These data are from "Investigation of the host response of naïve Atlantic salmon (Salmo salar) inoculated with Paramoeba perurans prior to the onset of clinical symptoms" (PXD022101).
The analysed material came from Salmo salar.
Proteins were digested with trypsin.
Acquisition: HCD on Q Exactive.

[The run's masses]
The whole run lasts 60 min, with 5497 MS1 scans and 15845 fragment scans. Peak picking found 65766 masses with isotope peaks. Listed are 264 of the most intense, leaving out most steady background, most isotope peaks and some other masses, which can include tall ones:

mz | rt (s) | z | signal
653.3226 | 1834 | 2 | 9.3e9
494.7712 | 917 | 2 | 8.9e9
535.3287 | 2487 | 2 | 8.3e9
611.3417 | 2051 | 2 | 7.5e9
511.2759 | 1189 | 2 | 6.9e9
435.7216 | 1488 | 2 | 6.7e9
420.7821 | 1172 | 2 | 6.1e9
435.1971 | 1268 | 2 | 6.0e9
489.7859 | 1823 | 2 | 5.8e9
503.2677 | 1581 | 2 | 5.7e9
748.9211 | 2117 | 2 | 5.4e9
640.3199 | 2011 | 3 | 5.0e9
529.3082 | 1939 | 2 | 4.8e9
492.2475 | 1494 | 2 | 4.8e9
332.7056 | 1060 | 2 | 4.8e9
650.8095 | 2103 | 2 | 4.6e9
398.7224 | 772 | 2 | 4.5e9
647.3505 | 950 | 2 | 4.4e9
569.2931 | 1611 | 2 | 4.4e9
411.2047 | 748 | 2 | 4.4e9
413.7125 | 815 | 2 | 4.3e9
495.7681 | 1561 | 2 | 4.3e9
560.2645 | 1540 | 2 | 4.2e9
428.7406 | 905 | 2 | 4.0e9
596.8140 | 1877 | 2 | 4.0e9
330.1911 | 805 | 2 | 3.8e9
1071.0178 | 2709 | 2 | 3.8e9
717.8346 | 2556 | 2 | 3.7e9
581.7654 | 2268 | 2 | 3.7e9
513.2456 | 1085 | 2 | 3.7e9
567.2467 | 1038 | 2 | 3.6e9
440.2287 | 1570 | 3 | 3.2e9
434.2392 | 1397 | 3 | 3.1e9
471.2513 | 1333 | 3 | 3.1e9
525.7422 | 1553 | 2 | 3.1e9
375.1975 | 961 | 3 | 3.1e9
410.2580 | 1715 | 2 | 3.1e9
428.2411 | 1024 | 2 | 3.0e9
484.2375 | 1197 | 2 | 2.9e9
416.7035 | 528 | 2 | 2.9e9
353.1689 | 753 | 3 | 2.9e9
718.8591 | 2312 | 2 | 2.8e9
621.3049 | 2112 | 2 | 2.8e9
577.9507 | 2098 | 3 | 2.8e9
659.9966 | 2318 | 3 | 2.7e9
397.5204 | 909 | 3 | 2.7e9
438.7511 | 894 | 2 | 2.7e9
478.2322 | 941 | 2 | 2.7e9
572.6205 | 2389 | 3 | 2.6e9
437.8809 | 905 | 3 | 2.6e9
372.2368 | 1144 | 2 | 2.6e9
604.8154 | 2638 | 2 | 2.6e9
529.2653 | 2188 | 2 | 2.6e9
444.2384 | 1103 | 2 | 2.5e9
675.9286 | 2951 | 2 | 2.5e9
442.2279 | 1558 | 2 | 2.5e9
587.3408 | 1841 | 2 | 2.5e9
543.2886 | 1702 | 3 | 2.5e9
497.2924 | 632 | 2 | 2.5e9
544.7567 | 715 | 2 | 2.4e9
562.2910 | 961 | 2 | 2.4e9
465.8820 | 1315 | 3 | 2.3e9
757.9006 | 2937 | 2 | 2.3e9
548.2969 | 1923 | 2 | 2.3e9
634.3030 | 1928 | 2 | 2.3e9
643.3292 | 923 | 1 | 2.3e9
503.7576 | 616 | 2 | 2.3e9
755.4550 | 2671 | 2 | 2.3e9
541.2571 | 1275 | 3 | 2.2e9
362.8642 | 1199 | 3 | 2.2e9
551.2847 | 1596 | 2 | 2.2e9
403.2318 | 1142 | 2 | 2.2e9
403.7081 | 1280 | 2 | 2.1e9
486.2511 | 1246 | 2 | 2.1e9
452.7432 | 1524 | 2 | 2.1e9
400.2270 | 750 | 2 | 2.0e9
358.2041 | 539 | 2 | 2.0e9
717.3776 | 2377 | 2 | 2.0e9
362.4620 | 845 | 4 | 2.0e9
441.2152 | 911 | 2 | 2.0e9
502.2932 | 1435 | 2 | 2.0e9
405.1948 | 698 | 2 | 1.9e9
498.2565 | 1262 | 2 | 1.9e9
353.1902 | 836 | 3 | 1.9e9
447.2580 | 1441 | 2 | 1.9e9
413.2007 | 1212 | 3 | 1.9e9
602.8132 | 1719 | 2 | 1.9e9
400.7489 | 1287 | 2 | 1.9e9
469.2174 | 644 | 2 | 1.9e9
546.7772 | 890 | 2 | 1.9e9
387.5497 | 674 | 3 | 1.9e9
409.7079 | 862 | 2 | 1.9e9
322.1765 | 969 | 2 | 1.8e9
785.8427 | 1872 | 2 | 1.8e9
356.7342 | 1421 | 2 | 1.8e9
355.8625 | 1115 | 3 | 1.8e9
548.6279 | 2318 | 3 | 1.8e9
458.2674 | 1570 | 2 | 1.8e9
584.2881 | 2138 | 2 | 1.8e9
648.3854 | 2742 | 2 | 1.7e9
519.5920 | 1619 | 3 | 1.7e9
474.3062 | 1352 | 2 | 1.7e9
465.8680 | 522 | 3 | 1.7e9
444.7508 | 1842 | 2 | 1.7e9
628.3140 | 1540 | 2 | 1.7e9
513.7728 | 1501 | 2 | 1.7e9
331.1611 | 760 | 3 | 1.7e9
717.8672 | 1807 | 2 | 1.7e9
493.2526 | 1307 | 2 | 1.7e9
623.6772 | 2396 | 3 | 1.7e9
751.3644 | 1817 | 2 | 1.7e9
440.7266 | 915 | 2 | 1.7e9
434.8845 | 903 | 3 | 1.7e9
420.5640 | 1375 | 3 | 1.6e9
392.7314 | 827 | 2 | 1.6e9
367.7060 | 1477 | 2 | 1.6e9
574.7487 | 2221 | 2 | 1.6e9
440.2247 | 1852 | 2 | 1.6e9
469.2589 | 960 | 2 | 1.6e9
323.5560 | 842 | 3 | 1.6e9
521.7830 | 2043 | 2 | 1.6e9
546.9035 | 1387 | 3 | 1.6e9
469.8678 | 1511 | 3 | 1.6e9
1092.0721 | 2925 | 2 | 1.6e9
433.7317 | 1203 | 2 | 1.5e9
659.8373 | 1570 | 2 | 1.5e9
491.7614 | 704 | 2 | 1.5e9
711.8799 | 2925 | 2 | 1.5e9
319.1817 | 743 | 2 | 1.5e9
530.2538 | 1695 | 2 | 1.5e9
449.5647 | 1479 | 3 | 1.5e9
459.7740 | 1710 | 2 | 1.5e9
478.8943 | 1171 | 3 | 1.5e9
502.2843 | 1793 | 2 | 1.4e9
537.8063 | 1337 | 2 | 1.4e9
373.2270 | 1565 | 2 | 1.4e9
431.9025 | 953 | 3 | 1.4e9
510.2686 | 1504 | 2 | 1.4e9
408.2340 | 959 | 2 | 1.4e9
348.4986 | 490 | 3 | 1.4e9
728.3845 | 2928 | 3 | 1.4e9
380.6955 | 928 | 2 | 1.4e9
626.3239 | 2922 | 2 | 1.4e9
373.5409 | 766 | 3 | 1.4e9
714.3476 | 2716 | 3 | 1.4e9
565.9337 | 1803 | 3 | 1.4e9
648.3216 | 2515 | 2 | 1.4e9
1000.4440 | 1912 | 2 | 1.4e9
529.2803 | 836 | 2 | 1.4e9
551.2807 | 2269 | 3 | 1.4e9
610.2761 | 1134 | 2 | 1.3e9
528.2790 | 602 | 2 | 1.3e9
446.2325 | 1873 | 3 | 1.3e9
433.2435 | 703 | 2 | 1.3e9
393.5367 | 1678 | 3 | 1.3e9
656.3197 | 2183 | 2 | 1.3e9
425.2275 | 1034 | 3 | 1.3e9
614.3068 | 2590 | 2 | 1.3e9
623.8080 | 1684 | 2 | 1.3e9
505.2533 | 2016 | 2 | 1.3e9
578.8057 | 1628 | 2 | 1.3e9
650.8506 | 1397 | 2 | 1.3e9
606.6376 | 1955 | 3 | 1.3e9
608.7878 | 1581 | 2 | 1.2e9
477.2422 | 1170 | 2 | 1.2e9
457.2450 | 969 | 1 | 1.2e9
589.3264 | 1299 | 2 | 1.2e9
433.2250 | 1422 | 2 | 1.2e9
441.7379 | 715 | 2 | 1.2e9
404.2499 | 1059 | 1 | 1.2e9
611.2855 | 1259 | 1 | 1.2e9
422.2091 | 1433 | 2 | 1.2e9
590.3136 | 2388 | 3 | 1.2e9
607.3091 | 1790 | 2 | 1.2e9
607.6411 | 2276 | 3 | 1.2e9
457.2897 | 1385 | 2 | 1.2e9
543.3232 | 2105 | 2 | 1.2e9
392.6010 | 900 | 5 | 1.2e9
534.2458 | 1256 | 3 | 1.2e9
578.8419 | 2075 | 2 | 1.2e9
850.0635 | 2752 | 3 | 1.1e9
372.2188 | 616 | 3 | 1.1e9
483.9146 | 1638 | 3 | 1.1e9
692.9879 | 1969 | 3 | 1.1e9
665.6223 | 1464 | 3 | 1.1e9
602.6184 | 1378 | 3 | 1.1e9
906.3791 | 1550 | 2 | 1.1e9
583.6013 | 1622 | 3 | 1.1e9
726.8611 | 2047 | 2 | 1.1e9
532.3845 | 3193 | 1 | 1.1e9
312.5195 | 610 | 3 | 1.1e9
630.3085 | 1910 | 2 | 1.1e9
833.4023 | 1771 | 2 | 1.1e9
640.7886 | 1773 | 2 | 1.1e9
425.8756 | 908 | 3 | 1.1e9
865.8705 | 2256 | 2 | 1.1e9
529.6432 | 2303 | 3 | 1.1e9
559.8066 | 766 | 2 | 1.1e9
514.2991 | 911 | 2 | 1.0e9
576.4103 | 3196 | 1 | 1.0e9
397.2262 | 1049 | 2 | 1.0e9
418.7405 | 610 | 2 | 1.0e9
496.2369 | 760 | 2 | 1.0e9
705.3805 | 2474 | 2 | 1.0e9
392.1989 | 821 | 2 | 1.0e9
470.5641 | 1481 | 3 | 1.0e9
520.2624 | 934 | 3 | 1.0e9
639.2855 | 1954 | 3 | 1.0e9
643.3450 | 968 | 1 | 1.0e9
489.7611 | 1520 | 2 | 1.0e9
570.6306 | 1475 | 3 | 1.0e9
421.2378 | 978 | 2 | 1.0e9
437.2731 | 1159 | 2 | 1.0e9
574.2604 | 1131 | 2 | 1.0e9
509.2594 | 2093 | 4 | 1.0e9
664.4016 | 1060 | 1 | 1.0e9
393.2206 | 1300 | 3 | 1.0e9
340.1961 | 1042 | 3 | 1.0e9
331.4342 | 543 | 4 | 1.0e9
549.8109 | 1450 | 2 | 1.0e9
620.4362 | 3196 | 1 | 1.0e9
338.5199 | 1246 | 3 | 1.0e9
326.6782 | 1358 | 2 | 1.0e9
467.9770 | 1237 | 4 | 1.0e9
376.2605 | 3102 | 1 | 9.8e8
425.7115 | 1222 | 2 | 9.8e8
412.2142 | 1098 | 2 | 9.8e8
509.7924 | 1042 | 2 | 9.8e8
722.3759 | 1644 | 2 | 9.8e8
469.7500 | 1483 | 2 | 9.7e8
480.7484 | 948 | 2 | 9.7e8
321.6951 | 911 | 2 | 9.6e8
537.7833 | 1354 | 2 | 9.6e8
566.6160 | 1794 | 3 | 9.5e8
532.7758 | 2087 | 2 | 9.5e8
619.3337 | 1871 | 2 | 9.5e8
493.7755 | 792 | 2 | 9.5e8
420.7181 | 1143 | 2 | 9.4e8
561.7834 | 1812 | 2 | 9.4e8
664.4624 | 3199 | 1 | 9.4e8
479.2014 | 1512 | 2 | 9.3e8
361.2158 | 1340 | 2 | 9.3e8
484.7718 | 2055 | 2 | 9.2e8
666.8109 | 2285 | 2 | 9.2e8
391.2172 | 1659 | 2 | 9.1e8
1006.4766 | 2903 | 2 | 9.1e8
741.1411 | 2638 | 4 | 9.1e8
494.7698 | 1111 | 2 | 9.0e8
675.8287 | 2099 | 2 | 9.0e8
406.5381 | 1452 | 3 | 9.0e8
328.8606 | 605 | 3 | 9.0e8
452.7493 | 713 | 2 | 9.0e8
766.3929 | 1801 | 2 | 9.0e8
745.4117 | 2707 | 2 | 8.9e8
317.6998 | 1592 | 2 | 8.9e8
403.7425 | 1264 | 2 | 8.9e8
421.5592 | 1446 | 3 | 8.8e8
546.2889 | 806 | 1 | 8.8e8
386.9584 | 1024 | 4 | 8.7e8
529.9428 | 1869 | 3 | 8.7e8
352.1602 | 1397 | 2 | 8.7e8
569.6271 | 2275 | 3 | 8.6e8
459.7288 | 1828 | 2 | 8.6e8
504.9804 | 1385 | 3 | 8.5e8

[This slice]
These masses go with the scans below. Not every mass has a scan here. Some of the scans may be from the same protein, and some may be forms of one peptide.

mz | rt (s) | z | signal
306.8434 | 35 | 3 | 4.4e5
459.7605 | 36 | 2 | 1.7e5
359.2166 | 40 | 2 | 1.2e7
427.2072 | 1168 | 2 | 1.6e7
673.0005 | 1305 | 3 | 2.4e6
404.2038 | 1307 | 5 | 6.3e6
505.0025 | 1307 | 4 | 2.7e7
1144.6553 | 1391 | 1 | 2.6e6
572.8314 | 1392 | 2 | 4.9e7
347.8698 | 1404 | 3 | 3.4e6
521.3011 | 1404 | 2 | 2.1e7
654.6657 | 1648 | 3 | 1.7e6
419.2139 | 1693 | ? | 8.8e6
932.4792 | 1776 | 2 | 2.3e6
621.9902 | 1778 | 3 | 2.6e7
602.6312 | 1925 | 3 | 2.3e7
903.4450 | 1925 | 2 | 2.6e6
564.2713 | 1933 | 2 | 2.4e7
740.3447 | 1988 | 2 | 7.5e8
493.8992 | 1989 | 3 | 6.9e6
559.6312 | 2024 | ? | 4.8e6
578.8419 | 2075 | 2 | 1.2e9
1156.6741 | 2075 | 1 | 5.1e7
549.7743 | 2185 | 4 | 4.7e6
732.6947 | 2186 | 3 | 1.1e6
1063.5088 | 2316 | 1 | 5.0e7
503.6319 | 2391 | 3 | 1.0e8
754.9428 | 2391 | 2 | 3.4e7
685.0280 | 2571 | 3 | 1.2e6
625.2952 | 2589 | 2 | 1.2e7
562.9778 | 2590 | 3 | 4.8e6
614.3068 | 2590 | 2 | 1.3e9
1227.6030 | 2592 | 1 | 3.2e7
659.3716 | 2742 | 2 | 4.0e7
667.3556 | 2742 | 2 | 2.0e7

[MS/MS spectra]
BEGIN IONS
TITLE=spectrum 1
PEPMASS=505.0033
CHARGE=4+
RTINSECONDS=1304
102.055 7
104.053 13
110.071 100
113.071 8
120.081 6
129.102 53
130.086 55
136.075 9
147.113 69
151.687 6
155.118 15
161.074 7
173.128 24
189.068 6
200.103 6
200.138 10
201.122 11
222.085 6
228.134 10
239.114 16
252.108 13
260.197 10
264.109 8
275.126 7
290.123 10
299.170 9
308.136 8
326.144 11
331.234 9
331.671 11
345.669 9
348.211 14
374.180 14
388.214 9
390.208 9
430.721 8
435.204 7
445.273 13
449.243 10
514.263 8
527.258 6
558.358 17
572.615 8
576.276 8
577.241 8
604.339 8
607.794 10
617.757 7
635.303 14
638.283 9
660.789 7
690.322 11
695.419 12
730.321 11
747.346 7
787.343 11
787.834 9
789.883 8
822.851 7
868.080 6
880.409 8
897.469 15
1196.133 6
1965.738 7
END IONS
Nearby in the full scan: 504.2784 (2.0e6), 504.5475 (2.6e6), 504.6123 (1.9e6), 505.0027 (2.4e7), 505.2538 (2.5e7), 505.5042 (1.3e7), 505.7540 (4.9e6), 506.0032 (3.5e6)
Candidates, best first: {"LSTHHNLGMESDHLNALK": 0.99}
Source protein: Transcobalamin-2 (TCO2, C0H8M3)
Assignments:
immonium E 102.055
immonium M 104.053
immonium H 110.071
y1-H2O 129.102
y1-NH3 130.086
y1 147.113
internal GM-CO 161.074
a2 173.128
internal GM 189.068
internal NL-CO 200.138
b2 201.122
internal NL 228.134
internal TH 239.114
internal HN 252.108
y2 260.197
internal HH 275.126
internal LNA 299.170
internal STH-H2O 308.136
internal STH 326.144
y3 331.234
b6^2 345.669
y6^2 348.211
b10^3 374.180
b8^2 430.721
y4 445.273
y8^2 449.243
y5 558.358
y15^3 572.615
y11^2 607.794
y17^3 635.303
b6 690.322
y6 695.419
b13^2 730.321
y14^2 789.883
y8 897.469

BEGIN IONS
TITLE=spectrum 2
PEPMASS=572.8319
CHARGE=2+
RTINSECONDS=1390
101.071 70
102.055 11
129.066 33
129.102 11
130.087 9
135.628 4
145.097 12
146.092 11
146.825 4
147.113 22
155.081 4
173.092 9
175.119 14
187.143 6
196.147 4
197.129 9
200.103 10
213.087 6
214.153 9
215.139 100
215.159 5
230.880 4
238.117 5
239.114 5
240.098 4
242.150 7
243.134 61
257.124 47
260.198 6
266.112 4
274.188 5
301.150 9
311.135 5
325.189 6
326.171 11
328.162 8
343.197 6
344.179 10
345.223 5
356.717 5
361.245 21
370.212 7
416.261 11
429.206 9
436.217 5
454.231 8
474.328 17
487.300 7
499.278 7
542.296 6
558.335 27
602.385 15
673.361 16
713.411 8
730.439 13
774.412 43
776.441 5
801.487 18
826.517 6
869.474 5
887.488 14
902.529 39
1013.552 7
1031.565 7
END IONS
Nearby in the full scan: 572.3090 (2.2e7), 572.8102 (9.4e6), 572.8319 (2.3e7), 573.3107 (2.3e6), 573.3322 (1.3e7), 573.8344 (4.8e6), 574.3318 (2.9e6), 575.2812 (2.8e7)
Candidates, best first: {"IETAQQITIK": 0.99}
Source protein: Transcobalamin-2 (TCO2, C0H8M3)
Assignments:
immonium Q 101.071
immonium E 102.055
y1-H2O 129.102
y1-NH3 130.087
internal TA-CO 145.097
y1 147.113
internal TA-H2O 155.081
internal TA 173.092
internal AQ 200.103
internal QI-CO 214.153
a2 215.139
internal QI 242.150
b2 243.134
internal QQ 257.124
y2 260.198
internal TAQ 301.150
internal QIT-H2O 325.189
b3-H2O 326.171
internal AQQ 328.162
internal QIT 343.197
b3 344.179
y6-H2O^2 356.717
y3 361.245
internal TAQQ 429.206
y4 474.328
y5 602.385
y6-NH3 713.411
y6 730.439
y7 801.487
y8 902.529
y9-H2O 1013.552
y9 1031.565

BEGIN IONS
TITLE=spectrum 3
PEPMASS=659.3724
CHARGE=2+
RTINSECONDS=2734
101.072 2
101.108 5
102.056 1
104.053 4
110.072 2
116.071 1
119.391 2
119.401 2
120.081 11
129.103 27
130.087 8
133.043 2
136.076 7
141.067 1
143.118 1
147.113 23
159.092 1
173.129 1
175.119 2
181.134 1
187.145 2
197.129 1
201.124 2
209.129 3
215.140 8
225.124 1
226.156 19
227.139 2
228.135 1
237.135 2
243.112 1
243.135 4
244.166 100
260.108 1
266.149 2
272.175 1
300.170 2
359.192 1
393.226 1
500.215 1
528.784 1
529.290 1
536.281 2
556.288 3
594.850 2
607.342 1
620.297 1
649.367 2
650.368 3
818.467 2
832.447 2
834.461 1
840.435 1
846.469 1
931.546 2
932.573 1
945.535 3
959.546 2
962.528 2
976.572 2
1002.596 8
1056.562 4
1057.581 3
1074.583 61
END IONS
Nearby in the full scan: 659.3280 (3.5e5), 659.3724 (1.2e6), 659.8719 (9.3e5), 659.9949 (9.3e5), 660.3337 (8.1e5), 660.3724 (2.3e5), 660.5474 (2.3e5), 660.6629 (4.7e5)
Candidates, best first: no confident match

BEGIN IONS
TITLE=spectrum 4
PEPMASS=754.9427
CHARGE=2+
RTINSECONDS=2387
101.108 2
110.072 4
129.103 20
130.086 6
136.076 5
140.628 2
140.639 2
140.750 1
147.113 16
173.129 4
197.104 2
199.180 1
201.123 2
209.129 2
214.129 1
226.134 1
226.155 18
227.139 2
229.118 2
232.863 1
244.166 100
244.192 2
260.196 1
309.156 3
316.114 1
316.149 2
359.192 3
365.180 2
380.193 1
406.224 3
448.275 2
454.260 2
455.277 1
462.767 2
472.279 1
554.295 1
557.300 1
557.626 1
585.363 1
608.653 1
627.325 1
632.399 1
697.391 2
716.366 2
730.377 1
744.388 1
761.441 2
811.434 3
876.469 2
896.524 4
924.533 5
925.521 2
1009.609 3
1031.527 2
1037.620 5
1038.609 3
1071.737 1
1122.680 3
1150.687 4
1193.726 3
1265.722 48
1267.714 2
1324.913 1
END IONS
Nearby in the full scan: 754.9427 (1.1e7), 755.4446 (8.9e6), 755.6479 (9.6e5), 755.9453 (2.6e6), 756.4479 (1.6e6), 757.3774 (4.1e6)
Candidates, best first: {"GRELLQNLILDPK": 0.99}
Source protein: Protein LEG1 homolog (LOC106607754, A0A1S3S853)
Assignments:
immonium K 101.108
y1-H2O 129.103
y1-NH3 130.086
y1 147.113
b2-NH3 197.104
internal LD-CO 201.123
b2 214.129
y2-H2O 226.155
y2-NH3 227.139
internal LD 229.118
y2 244.166
y3 359.192
b7^2 406.224
y4-H2O 454.260
b8^2 462.767
y4 472.279
y5 585.363
b6 697.391
b7 811.434
b8 924.533
a9 1009.609
b9 1037.620
b10 1150.687
b11 1265.722

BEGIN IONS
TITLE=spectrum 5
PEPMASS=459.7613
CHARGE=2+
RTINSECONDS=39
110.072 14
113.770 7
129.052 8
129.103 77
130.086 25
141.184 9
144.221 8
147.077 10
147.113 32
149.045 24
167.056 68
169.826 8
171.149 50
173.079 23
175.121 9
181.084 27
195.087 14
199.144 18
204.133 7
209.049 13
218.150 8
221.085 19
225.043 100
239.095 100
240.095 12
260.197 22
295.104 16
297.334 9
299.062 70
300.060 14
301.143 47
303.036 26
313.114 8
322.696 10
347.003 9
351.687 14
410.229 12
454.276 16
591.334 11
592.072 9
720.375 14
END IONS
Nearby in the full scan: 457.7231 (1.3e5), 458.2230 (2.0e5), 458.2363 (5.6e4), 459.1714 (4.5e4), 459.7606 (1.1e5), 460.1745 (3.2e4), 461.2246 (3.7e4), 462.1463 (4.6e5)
Candidates, best first: {"VVEHGHIK": 0.99}
Source protein: Transcobalamin-2 (TCO2, C0H8M3)
Assignments:
immonium H 110.072
y1-H2O 129.103
y1-NH3 130.086
y1 147.113
a2 171.149
b2 199.144
y2 260.197
y6-H2O^2 351.687
y7^2 410.229
y4 454.276
y5 591.334
y6 720.375

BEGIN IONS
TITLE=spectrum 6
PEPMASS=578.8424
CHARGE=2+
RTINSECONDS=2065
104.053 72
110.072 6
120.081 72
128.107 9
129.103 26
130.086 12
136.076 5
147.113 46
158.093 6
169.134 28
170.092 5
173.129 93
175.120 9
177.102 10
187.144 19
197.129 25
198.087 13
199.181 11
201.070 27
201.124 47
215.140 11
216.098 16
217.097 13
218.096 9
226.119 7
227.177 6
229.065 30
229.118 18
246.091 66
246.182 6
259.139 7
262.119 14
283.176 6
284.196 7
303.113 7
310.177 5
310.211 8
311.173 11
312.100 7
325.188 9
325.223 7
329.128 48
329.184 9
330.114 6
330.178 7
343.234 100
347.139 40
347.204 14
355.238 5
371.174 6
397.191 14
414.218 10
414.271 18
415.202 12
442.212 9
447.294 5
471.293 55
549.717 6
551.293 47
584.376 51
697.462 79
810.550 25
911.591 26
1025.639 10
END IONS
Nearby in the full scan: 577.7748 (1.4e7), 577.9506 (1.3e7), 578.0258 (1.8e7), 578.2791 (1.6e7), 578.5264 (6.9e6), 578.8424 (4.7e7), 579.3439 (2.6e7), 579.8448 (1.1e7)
Candidates, best first: {"MNTILLGAPVK": 0.99}
Source protein: Protein LEG1 homolog (LOC106607754, A0A1S3S853)
Assignments:
immonium M 104.053
y1-H2O 129.103
y1-NH3 130.086
y1 147.113
internal PV-CO 169.134
internal TI-CO 187.144
internal PV 197.129
internal NT-H2O 198.087
internal IL-CO 199.181
internal TI 215.140
internal NT 216.098
a2 218.096
internal GAP 226.119
internal IL 227.177
b2-NH3 229.065
b2 246.091
y2 246.182
internal LLG 284.196
internal NTI-H2O 311.173
internal GAPV 325.188
y3-H2O 325.223
b3-H2O 329.128
internal NTI 329.184
b3-NH3 330.114
y3 343.234
b3 347.139
y4 414.271
b4-H2O 442.212
y9-H2O^2 447.294
y5 471.293
y6 584.376
y7 697.462
y8 810.550
y9 911.591
y10 1025.639

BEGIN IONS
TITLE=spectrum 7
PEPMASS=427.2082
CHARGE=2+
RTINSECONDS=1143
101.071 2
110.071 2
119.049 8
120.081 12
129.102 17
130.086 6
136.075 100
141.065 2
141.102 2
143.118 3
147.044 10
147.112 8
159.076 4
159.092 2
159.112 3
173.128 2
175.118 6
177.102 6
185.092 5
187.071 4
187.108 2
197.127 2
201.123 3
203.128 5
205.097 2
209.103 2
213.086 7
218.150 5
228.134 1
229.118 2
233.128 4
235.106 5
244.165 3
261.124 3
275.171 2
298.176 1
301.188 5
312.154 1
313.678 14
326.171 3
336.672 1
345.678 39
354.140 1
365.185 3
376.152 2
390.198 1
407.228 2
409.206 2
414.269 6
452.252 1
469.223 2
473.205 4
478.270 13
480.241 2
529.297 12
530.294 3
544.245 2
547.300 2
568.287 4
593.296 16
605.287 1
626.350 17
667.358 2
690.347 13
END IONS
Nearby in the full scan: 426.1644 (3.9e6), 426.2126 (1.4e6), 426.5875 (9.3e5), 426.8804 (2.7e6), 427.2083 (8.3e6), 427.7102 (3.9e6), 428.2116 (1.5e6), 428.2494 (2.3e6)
Candidates, best first: {"YPDLM(+15.99)AK": 0.99}
Source protein: Protein LEG1 homolog (LOC106607754, A0A1S3S853)
Assignments:
y1-H2O 129.102
y1-NH3 130.086
immonium Y 136.075
y1 147.112
internal PD-CO 185.092
y2-NH3 201.123
internal PD 213.086
y2 218.150
internal DL 229.118
a2 233.128
b2 261.124
y3-CH4SO 301.188
y6-CH4SO^2 313.678
internal PDL 326.171
y6-H2O^2 336.672
y6^2 345.678
y3 365.185
b3 376.152
y4-CH4SO 414.269
internal PDLM(+15.99) 473.205
y4 478.270
y5-CH4SO 529.297
internal PDLM(+15.99)A 544.245
y5 593.296
y6-CH4SO 626.350
y6 690.347

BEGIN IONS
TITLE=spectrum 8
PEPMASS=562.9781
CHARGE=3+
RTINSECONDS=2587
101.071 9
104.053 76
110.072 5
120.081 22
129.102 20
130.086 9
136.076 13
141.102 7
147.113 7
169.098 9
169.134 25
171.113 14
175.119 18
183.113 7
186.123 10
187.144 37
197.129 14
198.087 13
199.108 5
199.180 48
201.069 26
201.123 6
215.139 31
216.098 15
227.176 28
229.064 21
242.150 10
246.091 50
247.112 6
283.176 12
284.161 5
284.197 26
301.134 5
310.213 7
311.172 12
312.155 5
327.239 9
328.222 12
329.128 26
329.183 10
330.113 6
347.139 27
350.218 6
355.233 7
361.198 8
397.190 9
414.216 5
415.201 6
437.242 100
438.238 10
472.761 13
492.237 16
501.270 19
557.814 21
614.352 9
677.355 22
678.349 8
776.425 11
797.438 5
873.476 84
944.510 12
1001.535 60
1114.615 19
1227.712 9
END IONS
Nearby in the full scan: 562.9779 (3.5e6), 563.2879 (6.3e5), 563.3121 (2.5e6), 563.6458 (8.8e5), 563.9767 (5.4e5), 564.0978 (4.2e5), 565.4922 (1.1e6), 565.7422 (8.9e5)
Against scan 6, this peptide measures about 530.24 Da heavier. Recurring here: scan 6's b2 and b3. Moved by the same mass: scan 6's y1 to 677.355 (y4 here), y2 to 776.425 (y5 here), y3 to 873.476 (y6 here), y4 to 944.510 (y7 here), y5 to 1001.535 (y8 here).
Candidates, best first: {"MNTILLGAPVK(+57.02)MWR": 0.90}
Source protein: Protein LEG1 homolog (LOC106607754, A0A1S3S853)
Assignments:
immonium M 104.053
internal AP-CO 141.102
internal AP 169.098
internal PV-CO 169.134
internal LG 171.113
y1 175.119
internal TI-CO 187.144
internal PV 197.129
internal NT-H2O 198.087
internal IL-CO 199.180
internal TI 215.139
internal NT 216.098
internal IL 227.176
b2-NH3 229.064
internal LGA 242.150
b2 246.091
internal LLG 284.197
internal TIL-H2O 310.213
internal NTI-H2O 311.172
internal TIL 328.222
b3-H2O 329.128
internal NTI 329.183
b3-NH3 330.113
b3 347.139
internal LLGA 355.233
y2 361.198
y6^2 437.242
y7^2 472.761
y3 492.237
y8^2 501.270
y9^2 557.814
y10^2 614.352
y4 677.355
y5 776.425
y6 873.476
y7 944.510
y8 1001.535
y9 1114.615
y10 1227.712

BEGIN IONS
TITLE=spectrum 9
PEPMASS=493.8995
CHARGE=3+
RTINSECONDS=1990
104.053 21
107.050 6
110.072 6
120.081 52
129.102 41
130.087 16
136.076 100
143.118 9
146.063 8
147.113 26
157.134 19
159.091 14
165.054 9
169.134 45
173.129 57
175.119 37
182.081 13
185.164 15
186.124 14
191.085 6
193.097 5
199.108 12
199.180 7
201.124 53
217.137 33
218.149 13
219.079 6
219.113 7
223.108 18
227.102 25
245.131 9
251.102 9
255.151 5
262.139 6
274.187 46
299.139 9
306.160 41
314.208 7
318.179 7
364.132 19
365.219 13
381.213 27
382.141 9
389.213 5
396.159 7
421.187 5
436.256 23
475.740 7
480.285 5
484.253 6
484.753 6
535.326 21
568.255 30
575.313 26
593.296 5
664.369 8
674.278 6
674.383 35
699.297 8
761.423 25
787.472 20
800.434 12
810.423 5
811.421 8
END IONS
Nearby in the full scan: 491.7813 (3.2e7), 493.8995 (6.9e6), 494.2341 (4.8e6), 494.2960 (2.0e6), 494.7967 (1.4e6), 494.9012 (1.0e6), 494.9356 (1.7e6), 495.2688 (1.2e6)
Candidates, best first: {"MSYYSSPEVAFAK": 0.99}
Source protein: Protein LEG1 homolog (LOC106607754, A0A1S3S853)
Assignments:
immonium M 104.053
immonium F 120.081
y1-H2O 129.102
y1-NH3 130.087
immonium Y 136.076
y1 147.113
a2 191.085
y2-NH3 201.124
y2 218.149
b2 219.079
internal VAF 318.179
b3-H2O 364.132
y3 365.219
y7^2 381.213
b3 382.141
y4 436.256
y5 535.326
y6 664.369
y7 761.423

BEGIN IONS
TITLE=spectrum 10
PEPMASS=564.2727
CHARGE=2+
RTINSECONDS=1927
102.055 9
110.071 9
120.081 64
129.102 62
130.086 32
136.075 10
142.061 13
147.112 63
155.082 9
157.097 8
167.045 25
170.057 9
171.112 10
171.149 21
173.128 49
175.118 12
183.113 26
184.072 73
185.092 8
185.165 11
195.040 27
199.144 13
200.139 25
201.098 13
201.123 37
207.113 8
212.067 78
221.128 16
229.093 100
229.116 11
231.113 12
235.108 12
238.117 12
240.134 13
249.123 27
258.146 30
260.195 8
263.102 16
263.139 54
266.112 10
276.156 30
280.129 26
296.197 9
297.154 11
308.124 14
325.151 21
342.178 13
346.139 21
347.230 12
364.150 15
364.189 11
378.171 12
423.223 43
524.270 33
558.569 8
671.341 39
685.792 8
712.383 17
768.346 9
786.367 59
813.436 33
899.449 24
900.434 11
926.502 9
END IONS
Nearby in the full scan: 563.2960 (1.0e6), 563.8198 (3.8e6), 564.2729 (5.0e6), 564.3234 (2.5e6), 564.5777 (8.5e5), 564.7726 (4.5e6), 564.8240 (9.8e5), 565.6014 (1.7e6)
Candidates, best first: {"NNIDFTFEK": 0.99}
Source protein: Transcobalamin-2 (TCO2, C0H8M3)
Assignments:
immonium E 102.055
immonium F 120.081
y1-H2O 129.102
y1-NH3 130.086
y1 147.112
a2 201.098
b2-NH3 212.067
internal FT-CO 221.128
b2 229.093
internal FT-H2O 231.113
internal DF-CO 235.108
internal FT 249.123
y2-H2O 258.146
internal DF 263.102
y2 276.156
b3-NH3 325.151
b3 342.178
internal DFT-H2O 346.139
internal DFT 364.150
y3 423.223
y4 524.270
y5 671.341
y6 786.367
y7 899.449

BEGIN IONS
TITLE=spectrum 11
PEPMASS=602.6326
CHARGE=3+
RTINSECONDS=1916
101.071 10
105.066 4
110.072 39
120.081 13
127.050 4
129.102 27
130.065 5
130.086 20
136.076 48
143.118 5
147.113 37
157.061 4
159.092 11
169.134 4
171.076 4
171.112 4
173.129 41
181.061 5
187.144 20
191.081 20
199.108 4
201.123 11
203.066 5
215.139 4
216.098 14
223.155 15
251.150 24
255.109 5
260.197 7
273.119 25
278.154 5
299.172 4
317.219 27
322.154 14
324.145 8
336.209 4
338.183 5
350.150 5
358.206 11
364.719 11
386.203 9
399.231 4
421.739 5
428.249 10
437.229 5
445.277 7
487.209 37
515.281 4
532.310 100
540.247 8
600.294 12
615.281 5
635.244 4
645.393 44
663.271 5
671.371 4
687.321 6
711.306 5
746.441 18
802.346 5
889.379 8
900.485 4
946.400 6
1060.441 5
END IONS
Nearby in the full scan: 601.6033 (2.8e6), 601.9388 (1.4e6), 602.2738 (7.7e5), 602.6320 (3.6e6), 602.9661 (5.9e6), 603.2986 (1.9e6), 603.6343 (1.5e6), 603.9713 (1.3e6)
Candidates, best first: {"YWHLSSDGNTLSQGIK": 0.99}
Source protein: Transcobalamin-2 (TCO2, C0H8M3)
Assignments:
immonium Q 101.071
immonium H 110.072
y1-H2O 129.102
y1-NH3 130.086
immonium Y 136.076
internal GI-CO 143.118
y1 147.113
immonium W 159.092
internal GI 171.112
internal LS-CO 173.129
internal TL-CO 187.144
internal LS 201.123
internal SD 203.066
internal TL 215.139
internal NT 216.098
internal HL-CO 223.155
internal HL 251.150
internal GNT-H2O 255.109
y2 260.197
internal GNT 273.119
internal QGI 299.172
y3 317.219
a2 322.154
internal WH 324.145
internal HLS 338.183
b2 350.150
y7-H2O^2 364.719
internal GNTL 386.203
y8-H2O^2 421.739
y4-NH3 428.249
internal WHL 437.229
y4 445.277
b3 487.209
y5-NH3 515.281
y5 532.310
b4 600.294
y6 645.393
b5 687.321
y7 746.441
b7 889.379
y9-NH3 900.485
b8 946.400
b9 1060.441

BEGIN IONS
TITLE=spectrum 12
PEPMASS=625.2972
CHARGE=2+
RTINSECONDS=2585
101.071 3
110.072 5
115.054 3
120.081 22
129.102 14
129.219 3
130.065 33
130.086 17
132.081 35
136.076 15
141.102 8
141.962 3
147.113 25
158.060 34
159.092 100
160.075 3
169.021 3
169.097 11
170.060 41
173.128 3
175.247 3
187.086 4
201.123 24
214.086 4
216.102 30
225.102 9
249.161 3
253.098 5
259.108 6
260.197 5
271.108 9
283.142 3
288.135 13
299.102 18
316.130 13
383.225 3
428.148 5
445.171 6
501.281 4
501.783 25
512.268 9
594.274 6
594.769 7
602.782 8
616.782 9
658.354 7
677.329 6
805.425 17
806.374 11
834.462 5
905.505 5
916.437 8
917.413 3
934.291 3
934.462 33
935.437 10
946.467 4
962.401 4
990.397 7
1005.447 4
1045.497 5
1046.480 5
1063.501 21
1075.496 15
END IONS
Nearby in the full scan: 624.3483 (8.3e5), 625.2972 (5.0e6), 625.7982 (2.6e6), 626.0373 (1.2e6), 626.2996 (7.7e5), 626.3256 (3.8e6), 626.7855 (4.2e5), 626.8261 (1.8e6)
Candidates, best first: no peptide assigned

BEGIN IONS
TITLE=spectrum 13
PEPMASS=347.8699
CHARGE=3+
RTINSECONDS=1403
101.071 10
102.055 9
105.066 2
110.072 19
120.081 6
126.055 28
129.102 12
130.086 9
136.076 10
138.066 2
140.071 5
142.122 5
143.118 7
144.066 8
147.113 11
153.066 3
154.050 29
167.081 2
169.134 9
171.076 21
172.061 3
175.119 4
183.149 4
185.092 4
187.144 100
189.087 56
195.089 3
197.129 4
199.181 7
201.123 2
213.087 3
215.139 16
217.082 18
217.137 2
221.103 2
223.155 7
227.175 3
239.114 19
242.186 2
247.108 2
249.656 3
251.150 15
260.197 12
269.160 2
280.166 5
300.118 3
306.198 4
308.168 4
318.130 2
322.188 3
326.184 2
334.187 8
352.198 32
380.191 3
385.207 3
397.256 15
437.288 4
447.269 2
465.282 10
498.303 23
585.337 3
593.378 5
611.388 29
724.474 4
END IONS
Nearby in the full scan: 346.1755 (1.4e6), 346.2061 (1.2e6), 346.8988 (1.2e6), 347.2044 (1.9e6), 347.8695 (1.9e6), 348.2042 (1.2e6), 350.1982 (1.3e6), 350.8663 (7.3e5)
Candidates, best first: {"SETLLTHLK": 0.99}
Source protein: Transcobalamin-2 (TCO2, C0H8M3)
Assignments:
immonium E 102.055
immonium H 110.072
y1-H2O 129.102
y1-NH3 130.086
y1 147.113
a2 189.087
b2 217.082
y2-H2O 242.186
y4^2 249.656
y2 260.197
b3-H2O 300.118
y5^2 306.198
b3 318.130
internal LTH-H2O 334.187
internal LTH 352.198
y3 397.256
internal LLTH 465.282
y4 498.303
y5-H2O 593.378
y5 611.388
y6 724.474

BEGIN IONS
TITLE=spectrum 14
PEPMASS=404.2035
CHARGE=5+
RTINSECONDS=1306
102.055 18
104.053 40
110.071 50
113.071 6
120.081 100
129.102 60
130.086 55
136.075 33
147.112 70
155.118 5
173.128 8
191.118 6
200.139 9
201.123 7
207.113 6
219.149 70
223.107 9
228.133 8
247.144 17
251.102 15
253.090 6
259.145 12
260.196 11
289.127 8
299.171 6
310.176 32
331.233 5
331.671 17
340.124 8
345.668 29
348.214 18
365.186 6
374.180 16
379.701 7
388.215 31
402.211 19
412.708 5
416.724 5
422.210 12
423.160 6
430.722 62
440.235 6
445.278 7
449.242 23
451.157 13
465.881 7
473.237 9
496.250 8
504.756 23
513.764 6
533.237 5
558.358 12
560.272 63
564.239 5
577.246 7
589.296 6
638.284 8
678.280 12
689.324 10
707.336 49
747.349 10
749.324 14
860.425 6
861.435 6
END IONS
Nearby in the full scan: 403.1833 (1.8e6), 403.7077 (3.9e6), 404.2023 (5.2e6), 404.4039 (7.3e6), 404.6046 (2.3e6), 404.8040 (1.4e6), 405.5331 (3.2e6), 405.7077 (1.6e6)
Same neutral mass as scan 1, in a different charge state and at about the same time. The peaks in common include scan 1's b10^3, y1, y2, y3, y4, y5, y6^2 and y8^2.
Candidates, best first: {"LSTHHNLGMESDHLNALK": 0.99}
Source protein: Transcobalamin-2 (TCO2, C0H8M3)
Assignments:
immonium E 102.055
immonium M 104.053
immonium H 110.071
y1-H2O 129.102
y1-NH3 130.086
y1 147.112
a2 173.128
internal NL-CO 200.139
b2 201.123
internal NL 228.133
internal DH 253.090
y2 260.196
internal LNA 299.171
y3 331.233
internal SDH 340.124
b6^2 345.668
y6^2 348.214
b10^3 374.180
b7^2 402.211
b8-NH3^2 422.210
b8^2 430.722
y8-H2O^2 440.235
y4 445.278
y8^2 449.242
y9-H2O^2 504.756
y9^2 513.764
y5 558.358
b8 860.425
b8 13C 861.435

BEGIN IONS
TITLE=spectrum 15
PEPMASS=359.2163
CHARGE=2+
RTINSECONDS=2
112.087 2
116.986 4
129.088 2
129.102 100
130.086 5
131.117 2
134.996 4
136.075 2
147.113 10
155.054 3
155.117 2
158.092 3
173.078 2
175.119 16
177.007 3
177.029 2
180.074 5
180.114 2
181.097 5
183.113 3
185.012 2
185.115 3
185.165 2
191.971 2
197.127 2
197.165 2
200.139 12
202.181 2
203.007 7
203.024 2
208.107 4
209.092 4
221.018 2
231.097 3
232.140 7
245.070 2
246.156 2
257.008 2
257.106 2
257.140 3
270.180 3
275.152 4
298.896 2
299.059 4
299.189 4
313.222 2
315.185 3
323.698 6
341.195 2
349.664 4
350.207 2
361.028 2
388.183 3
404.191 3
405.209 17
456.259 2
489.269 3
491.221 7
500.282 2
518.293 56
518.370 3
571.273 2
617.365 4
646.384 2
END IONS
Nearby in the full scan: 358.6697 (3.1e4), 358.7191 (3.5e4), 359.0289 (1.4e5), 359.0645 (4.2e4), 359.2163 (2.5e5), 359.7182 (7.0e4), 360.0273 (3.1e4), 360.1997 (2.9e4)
Candidates, best first: unidentified

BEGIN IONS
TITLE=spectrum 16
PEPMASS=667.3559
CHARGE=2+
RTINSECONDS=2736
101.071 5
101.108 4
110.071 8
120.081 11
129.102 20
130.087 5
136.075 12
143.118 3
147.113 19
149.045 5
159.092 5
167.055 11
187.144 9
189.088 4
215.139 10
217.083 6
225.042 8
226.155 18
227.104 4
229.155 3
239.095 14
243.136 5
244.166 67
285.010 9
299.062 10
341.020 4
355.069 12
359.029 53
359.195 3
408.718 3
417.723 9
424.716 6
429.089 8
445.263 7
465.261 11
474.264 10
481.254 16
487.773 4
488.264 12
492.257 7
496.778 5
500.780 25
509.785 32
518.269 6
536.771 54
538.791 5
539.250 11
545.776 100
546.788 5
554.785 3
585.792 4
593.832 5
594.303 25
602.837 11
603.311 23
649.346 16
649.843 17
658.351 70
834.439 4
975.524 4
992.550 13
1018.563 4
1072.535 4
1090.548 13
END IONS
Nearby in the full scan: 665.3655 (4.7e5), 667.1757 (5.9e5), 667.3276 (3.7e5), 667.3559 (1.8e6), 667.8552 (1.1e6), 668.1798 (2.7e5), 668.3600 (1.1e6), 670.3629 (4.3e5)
Candidates, best first: no reliable match

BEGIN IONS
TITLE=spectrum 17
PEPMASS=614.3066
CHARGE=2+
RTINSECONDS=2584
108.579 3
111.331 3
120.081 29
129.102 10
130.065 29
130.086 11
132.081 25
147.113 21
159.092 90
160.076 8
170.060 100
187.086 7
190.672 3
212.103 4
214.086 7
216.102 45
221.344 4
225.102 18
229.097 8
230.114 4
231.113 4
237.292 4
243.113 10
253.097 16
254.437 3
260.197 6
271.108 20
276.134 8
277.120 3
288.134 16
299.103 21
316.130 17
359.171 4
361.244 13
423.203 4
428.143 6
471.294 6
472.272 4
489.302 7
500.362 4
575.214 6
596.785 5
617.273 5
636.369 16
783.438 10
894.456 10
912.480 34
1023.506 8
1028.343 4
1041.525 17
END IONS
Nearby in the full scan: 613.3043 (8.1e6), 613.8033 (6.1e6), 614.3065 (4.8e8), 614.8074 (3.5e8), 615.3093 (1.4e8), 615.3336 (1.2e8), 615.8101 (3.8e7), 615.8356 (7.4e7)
Candidates, best first: {"WEEFFQTLK": 0.99}
Source protein: Protein LEG1 homolog (LOC106607754, A0A1S3S853)
Assignments:
immonium F 120.081
y1-H2O 129.102
y1-NH3 130.086
y1 147.113
immonium W 159.092
internal QT-H2O 212.103
internal QT 230.114
y2 260.197
internal FQ 276.134
internal EF 277.120
a2 288.134
b2 316.130
y3 361.244
internal FFQ 423.203
y4-H2O 471.294
y4-NH3 472.272
y4 489.302
y5 636.369
y6 783.438
y7 912.480
y8-H2O 1023.506
y8 1041.525

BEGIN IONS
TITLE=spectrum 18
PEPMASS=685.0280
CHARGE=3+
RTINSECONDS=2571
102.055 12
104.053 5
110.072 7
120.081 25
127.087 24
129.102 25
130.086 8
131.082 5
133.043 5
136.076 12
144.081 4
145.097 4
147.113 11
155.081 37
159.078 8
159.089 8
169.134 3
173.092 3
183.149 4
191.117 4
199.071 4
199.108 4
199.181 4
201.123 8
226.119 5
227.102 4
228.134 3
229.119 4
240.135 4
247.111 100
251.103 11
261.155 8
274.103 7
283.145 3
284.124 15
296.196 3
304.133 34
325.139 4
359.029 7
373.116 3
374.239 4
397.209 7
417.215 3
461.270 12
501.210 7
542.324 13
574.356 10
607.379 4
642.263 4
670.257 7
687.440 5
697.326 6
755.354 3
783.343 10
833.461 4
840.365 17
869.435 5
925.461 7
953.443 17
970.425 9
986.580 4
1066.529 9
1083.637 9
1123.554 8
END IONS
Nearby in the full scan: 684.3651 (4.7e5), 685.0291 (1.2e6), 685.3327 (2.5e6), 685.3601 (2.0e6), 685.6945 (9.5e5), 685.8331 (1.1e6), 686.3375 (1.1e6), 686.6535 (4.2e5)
Candidates, best first: {"KPC(+57.02)DPVGSEPGELLLSLNK": 0.99}
Source protein: Transcobalamin-2 (TCO2, C0H8M3)
Assignments:
immonium E 102.055
y1-H2O 129.102
y1-NH3 130.086
y2^2 131.082
immonium C(cam) 133.043
y1 147.113
y2 261.155
y3 374.239
y4 461.270
b4 501.210
y10^2 542.324
y5 574.356
y6 687.440
b6 697.326
b9 970.425
y9 986.580
y10 1083.637

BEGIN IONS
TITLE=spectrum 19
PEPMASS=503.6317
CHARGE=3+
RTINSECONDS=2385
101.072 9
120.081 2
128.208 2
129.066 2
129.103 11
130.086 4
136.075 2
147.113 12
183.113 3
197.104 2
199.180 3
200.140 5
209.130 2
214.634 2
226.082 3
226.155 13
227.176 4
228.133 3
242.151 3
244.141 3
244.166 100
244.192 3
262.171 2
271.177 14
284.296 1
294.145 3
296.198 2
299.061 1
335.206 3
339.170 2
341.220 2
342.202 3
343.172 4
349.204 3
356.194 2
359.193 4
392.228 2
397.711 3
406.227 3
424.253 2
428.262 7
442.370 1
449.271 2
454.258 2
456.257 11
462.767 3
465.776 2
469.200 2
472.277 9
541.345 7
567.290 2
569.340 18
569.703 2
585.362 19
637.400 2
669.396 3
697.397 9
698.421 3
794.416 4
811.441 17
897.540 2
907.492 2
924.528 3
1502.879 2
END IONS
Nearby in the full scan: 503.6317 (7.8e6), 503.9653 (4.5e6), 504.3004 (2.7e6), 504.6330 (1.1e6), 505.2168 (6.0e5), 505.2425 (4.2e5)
The same neutral mass as scan 4, in a different charge state and at about the same time. Recurring here: scan 4's b7^2, b8, b8^2, y1, y2, y3, y4 and y5.
Candidates, best first: {"GRELLQNLILDPK": 0.99}
Source protein: Protein LEG1 homolog (LOC106607754, A0A1S3S853)
Assignments:
immonium Q 101.072
y1-H2O 129.103
y1-NH3 130.086
y1 147.113
b2-NH3 197.104
internal LL-CO 199.180
internal NL-CO 200.140
y2-H2O 226.155
internal LL 227.176
internal NL 228.133
internal LQ 242.151
y2 244.166
internal NLI 341.220
internal ILD 342.202
b3 343.172
b6^2 349.204
internal LQN 356.194
y3 359.193
b7-NH3^2 397.711
b7^2 406.227
a4 428.262
b4 456.257
b8^2 462.767
y4 472.277
a5 541.345
b5 569.340
y5 585.362
b6 697.397
b7-NH3 794.416
b7 811.441
b8-NH3 907.492
b8 924.528

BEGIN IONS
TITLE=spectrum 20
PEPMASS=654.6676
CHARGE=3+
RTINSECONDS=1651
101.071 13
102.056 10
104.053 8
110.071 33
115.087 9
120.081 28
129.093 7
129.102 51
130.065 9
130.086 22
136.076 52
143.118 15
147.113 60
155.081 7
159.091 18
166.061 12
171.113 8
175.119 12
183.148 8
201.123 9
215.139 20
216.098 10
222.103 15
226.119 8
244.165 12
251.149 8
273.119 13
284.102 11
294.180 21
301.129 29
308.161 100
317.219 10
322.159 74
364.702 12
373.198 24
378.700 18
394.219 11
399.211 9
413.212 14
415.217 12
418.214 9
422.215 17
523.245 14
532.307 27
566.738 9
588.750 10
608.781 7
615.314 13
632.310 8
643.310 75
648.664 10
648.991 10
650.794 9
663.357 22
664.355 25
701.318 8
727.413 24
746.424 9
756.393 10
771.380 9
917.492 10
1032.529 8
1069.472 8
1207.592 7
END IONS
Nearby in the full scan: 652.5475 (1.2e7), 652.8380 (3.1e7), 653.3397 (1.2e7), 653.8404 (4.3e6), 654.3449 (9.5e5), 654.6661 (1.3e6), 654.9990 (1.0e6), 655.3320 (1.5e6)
Relative to scan 11, the neutral mass is about 156.11 Da heavier. The peaks in common include scan 11's y1, y3 and y5. Shifted by that mass: that scan's b3 to 643.310 (b4 here), b4 to 756.393 (b5 here).
Candidates, best first: {"RYWHLSSDGNTLSQGIK": 0.99}
Source protein: Transcobalamin-2 (TCO2, C0H8M3)
Assignments:
immonium Q 101.071
immonium H 110.071
y1-H2O 129.102
y1-NH3 130.086
immonium Y 136.076
internal GI-CO 143.118
y1 147.113
immonium W 159.091
internal GI 171.113
internal LS 201.123
internal TL 215.139
internal NT 216.098
internal HL 251.149
internal GNT 273.119
y3 317.219
b4^2 322.159
b5^2 378.700
b6-H2O^2 413.212
b6^2 422.215
b8^2 523.245
y5 532.307
b10^2 608.781
a4 615.314
b4 643.310
prec-H2O^3 648.664
prec-NH3^3 648.991
b11-NH3^2 650.794
b5 756.393
y10 1032.529

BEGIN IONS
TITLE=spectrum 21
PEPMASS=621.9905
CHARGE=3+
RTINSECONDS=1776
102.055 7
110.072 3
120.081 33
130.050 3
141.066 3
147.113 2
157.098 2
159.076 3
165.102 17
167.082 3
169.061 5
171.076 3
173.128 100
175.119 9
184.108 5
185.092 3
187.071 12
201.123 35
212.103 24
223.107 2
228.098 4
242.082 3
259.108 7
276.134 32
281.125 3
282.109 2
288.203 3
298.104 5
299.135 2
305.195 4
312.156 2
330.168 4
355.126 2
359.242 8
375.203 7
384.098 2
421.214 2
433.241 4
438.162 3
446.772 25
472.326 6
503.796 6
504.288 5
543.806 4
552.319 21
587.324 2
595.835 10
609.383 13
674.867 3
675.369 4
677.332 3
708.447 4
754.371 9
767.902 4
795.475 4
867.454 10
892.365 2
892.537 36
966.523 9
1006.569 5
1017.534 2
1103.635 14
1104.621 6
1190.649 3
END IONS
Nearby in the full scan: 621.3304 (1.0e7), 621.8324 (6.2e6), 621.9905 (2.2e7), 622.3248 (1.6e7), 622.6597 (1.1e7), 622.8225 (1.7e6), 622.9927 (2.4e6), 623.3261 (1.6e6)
Candidates, best first: {"SLEGEGTSPNPSVHLALR": 0.99}
Source protein: Transcobalamin-2 (TCO2, C0H8M3)
Assignments:
immonium E 102.055
immonium H 110.072
internal GT-H2O 141.066
internal SP-CO 157.098
internal GT 159.076
internal SP-H2O 167.082
internal EG-H2O 169.061
a2 173.128
y1 175.119
internal PN-CO 184.108
internal SP 185.092
internal EG 187.071
b2 201.123
internal PN 212.103
internal SPN-H2O 281.125
y2 288.203
internal SPN 299.135
y5^2 305.195
b3-H2O 312.156
b3 330.168
y3 359.242
y8^2 446.772
y4 472.326
y9^2 503.796
y10-NH3^2 543.806
y10^2 552.319
y11-NH3^2 587.324
y11^2 595.835
y5 609.383
y13^2 674.867
y13^2 13C 675.369
y6 708.447
y15^2 767.902
y7 795.475
y8 892.537
y9 1006.569
y10 1103.635
y11 1190.649
Likely also present: FQVISYASQAK, charge 2, m/z 621.33; its peaks: y1 147.113, b2 276.134, b3 375.203, y4 433.241, y7 754.371, y8 867.454, y9 966.523

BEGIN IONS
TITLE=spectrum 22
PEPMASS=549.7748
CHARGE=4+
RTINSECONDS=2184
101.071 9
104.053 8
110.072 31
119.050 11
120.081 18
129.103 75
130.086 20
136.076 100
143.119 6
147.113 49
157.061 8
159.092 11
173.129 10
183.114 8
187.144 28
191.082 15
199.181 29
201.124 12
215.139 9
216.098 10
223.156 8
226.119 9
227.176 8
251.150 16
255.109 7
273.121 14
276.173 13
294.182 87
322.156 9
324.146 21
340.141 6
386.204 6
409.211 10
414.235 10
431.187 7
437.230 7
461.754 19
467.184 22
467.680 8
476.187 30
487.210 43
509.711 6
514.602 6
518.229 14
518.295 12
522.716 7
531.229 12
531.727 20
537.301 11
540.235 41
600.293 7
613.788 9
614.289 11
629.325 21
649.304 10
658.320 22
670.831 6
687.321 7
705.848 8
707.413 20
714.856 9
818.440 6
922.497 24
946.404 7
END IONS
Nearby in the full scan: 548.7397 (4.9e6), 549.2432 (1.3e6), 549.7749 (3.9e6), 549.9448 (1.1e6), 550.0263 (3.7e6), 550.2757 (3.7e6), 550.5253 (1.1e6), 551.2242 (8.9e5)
Relative to scan 11, the neutral mass is about 390.19 Da heavier. Shared peaks include scan 11's b3, b4, b5, b8 and y1. Shifted by that mass: scan 11's y3 to 707.413 (y6 here), y5 to 922.497 (y8 here).
Candidates, best first: {"YWHLSSDGNTLSQGIKDFK": 0.99}
Source protein: Transcobalamin-2 (TCO2, C0H8M3)
Assignments:
immonium Q 101.071
immonium H 110.072
immonium F 120.081
y1-H2O 129.103
y1-NH3 130.086
immonium Y 136.076
y1 147.113
immonium W 159.092
internal LS-CO 173.129
internal LS-H2O 183.114
internal TL-CO 187.144
internal LS 201.124
internal TL 215.139
internal NT 216.098
internal HL-CO 223.156
internal HL 251.150
internal GNT-H2O 255.109
internal GNT 273.121
y2-H2O 276.173
y2 294.182
a2 322.156
internal WH 324.146
internal GNTL 386.204
y3 409.211
internal GIKD 414.235
internal WHL 437.230
y8^2 461.754
b3 487.210
y9^2 518.295
y4 537.301
b4 600.293
b5 687.321
y6 707.413
y7-NH3 818.440
y8 922.497
b8 946.404

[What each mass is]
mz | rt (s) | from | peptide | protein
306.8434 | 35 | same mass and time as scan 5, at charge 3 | VVEHGHIK | TCO2
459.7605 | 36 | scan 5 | VVEHGHIK | TCO2
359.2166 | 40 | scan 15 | unknown | -
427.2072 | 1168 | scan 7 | YPDLM(+15.99)AK | Protein LEG1 homolog (A0A1S3S853)
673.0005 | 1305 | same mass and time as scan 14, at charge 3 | LSTHHNLGMESDHLNALK | TCO2
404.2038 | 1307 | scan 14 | LSTHHNLGMESDHLNALK | TCO2
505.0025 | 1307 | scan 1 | LSTHHNLGMESDHLNALK | TCO2
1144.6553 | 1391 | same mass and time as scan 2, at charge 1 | IETAQQITIK | TCO2
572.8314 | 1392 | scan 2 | IETAQQITIK | TCO2
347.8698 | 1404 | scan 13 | SETLLTHLK | TCO2
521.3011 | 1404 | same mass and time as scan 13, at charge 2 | SETLLTHLK | TCO2
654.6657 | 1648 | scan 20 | RYWHLSSDGNTLSQGIK | TCO2
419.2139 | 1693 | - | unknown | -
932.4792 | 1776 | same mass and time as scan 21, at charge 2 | SLEGEGTSPNPSVHLALR | TCO2
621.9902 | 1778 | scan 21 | SLEGEGTSPNPSVHLALR | TCO2
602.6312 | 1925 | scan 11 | YWHLSSDGNTLSQGIK | TCO2
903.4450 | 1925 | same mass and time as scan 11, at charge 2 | YWHLSSDGNTLSQGIK | TCO2
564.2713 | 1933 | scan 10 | NNIDFTFEK | TCO2
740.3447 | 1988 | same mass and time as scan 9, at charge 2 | MSYYSSPEVAFAK | Protein LEG1 homolog (A0A1S3S853)
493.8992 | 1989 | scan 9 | MSYYSSPEVAFAK | Protein LEG1 homolog (A0A1S3S853)
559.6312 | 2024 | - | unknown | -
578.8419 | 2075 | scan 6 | MNTILLGAPVK | Protein LEG1 homolog (A0A1S3S853)
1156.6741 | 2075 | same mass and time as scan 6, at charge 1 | MNTILLGAPVK | Protein LEG1 homolog (A0A1S3S853)
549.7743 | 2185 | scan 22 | YWHLSSDGNTLSQGIKDFK | TCO2
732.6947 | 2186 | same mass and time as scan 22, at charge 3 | YWHLSSDGNTLSQGIKDFK | TCO2
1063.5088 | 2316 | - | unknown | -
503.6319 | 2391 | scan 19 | GRELLQNLILDPK | Protein LEG1 homolog (A0A1S3S853)
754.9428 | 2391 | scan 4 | GRELLQNLILDPK | Protein LEG1 homolog (A0A1S3S853)
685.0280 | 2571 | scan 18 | KPC(+57.02)DPVGSEPGELLLSLNK | TCO2
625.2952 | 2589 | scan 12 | unknown | -
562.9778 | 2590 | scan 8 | MNTILLGAPVK(+57.02)MWR | Protein LEG1 homolog (A0A1S3S853)
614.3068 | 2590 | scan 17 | WEEFFQTLK | Protein LEG1 homolog (A0A1S3S853)
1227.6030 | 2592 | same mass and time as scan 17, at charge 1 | WEEFFQTLK | Protein LEG1 homolog (A0A1S3S853)
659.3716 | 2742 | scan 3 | unknown | -
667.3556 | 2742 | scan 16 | unknown | -

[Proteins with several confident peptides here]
- Scans 1, 2, 5, 10, 11, 13, 14, 18, 20, 21 and 22: 10 peptides of Transcobalamin-2 (TCO2, C0H8M3). These scans cover residues 17-35, 40-75, 121-129, 177-184, 362-370 and 393-422 of its 426 residues.
- Scans 4, 6, 7, 8, 9, 17 and 19: 6 peptides of Protein LEG1 homolog (LOC106607754, A0A1S3S853). These scans cover residues 176-191, 230-242, 304-317 and 329-341 of its 363 residues.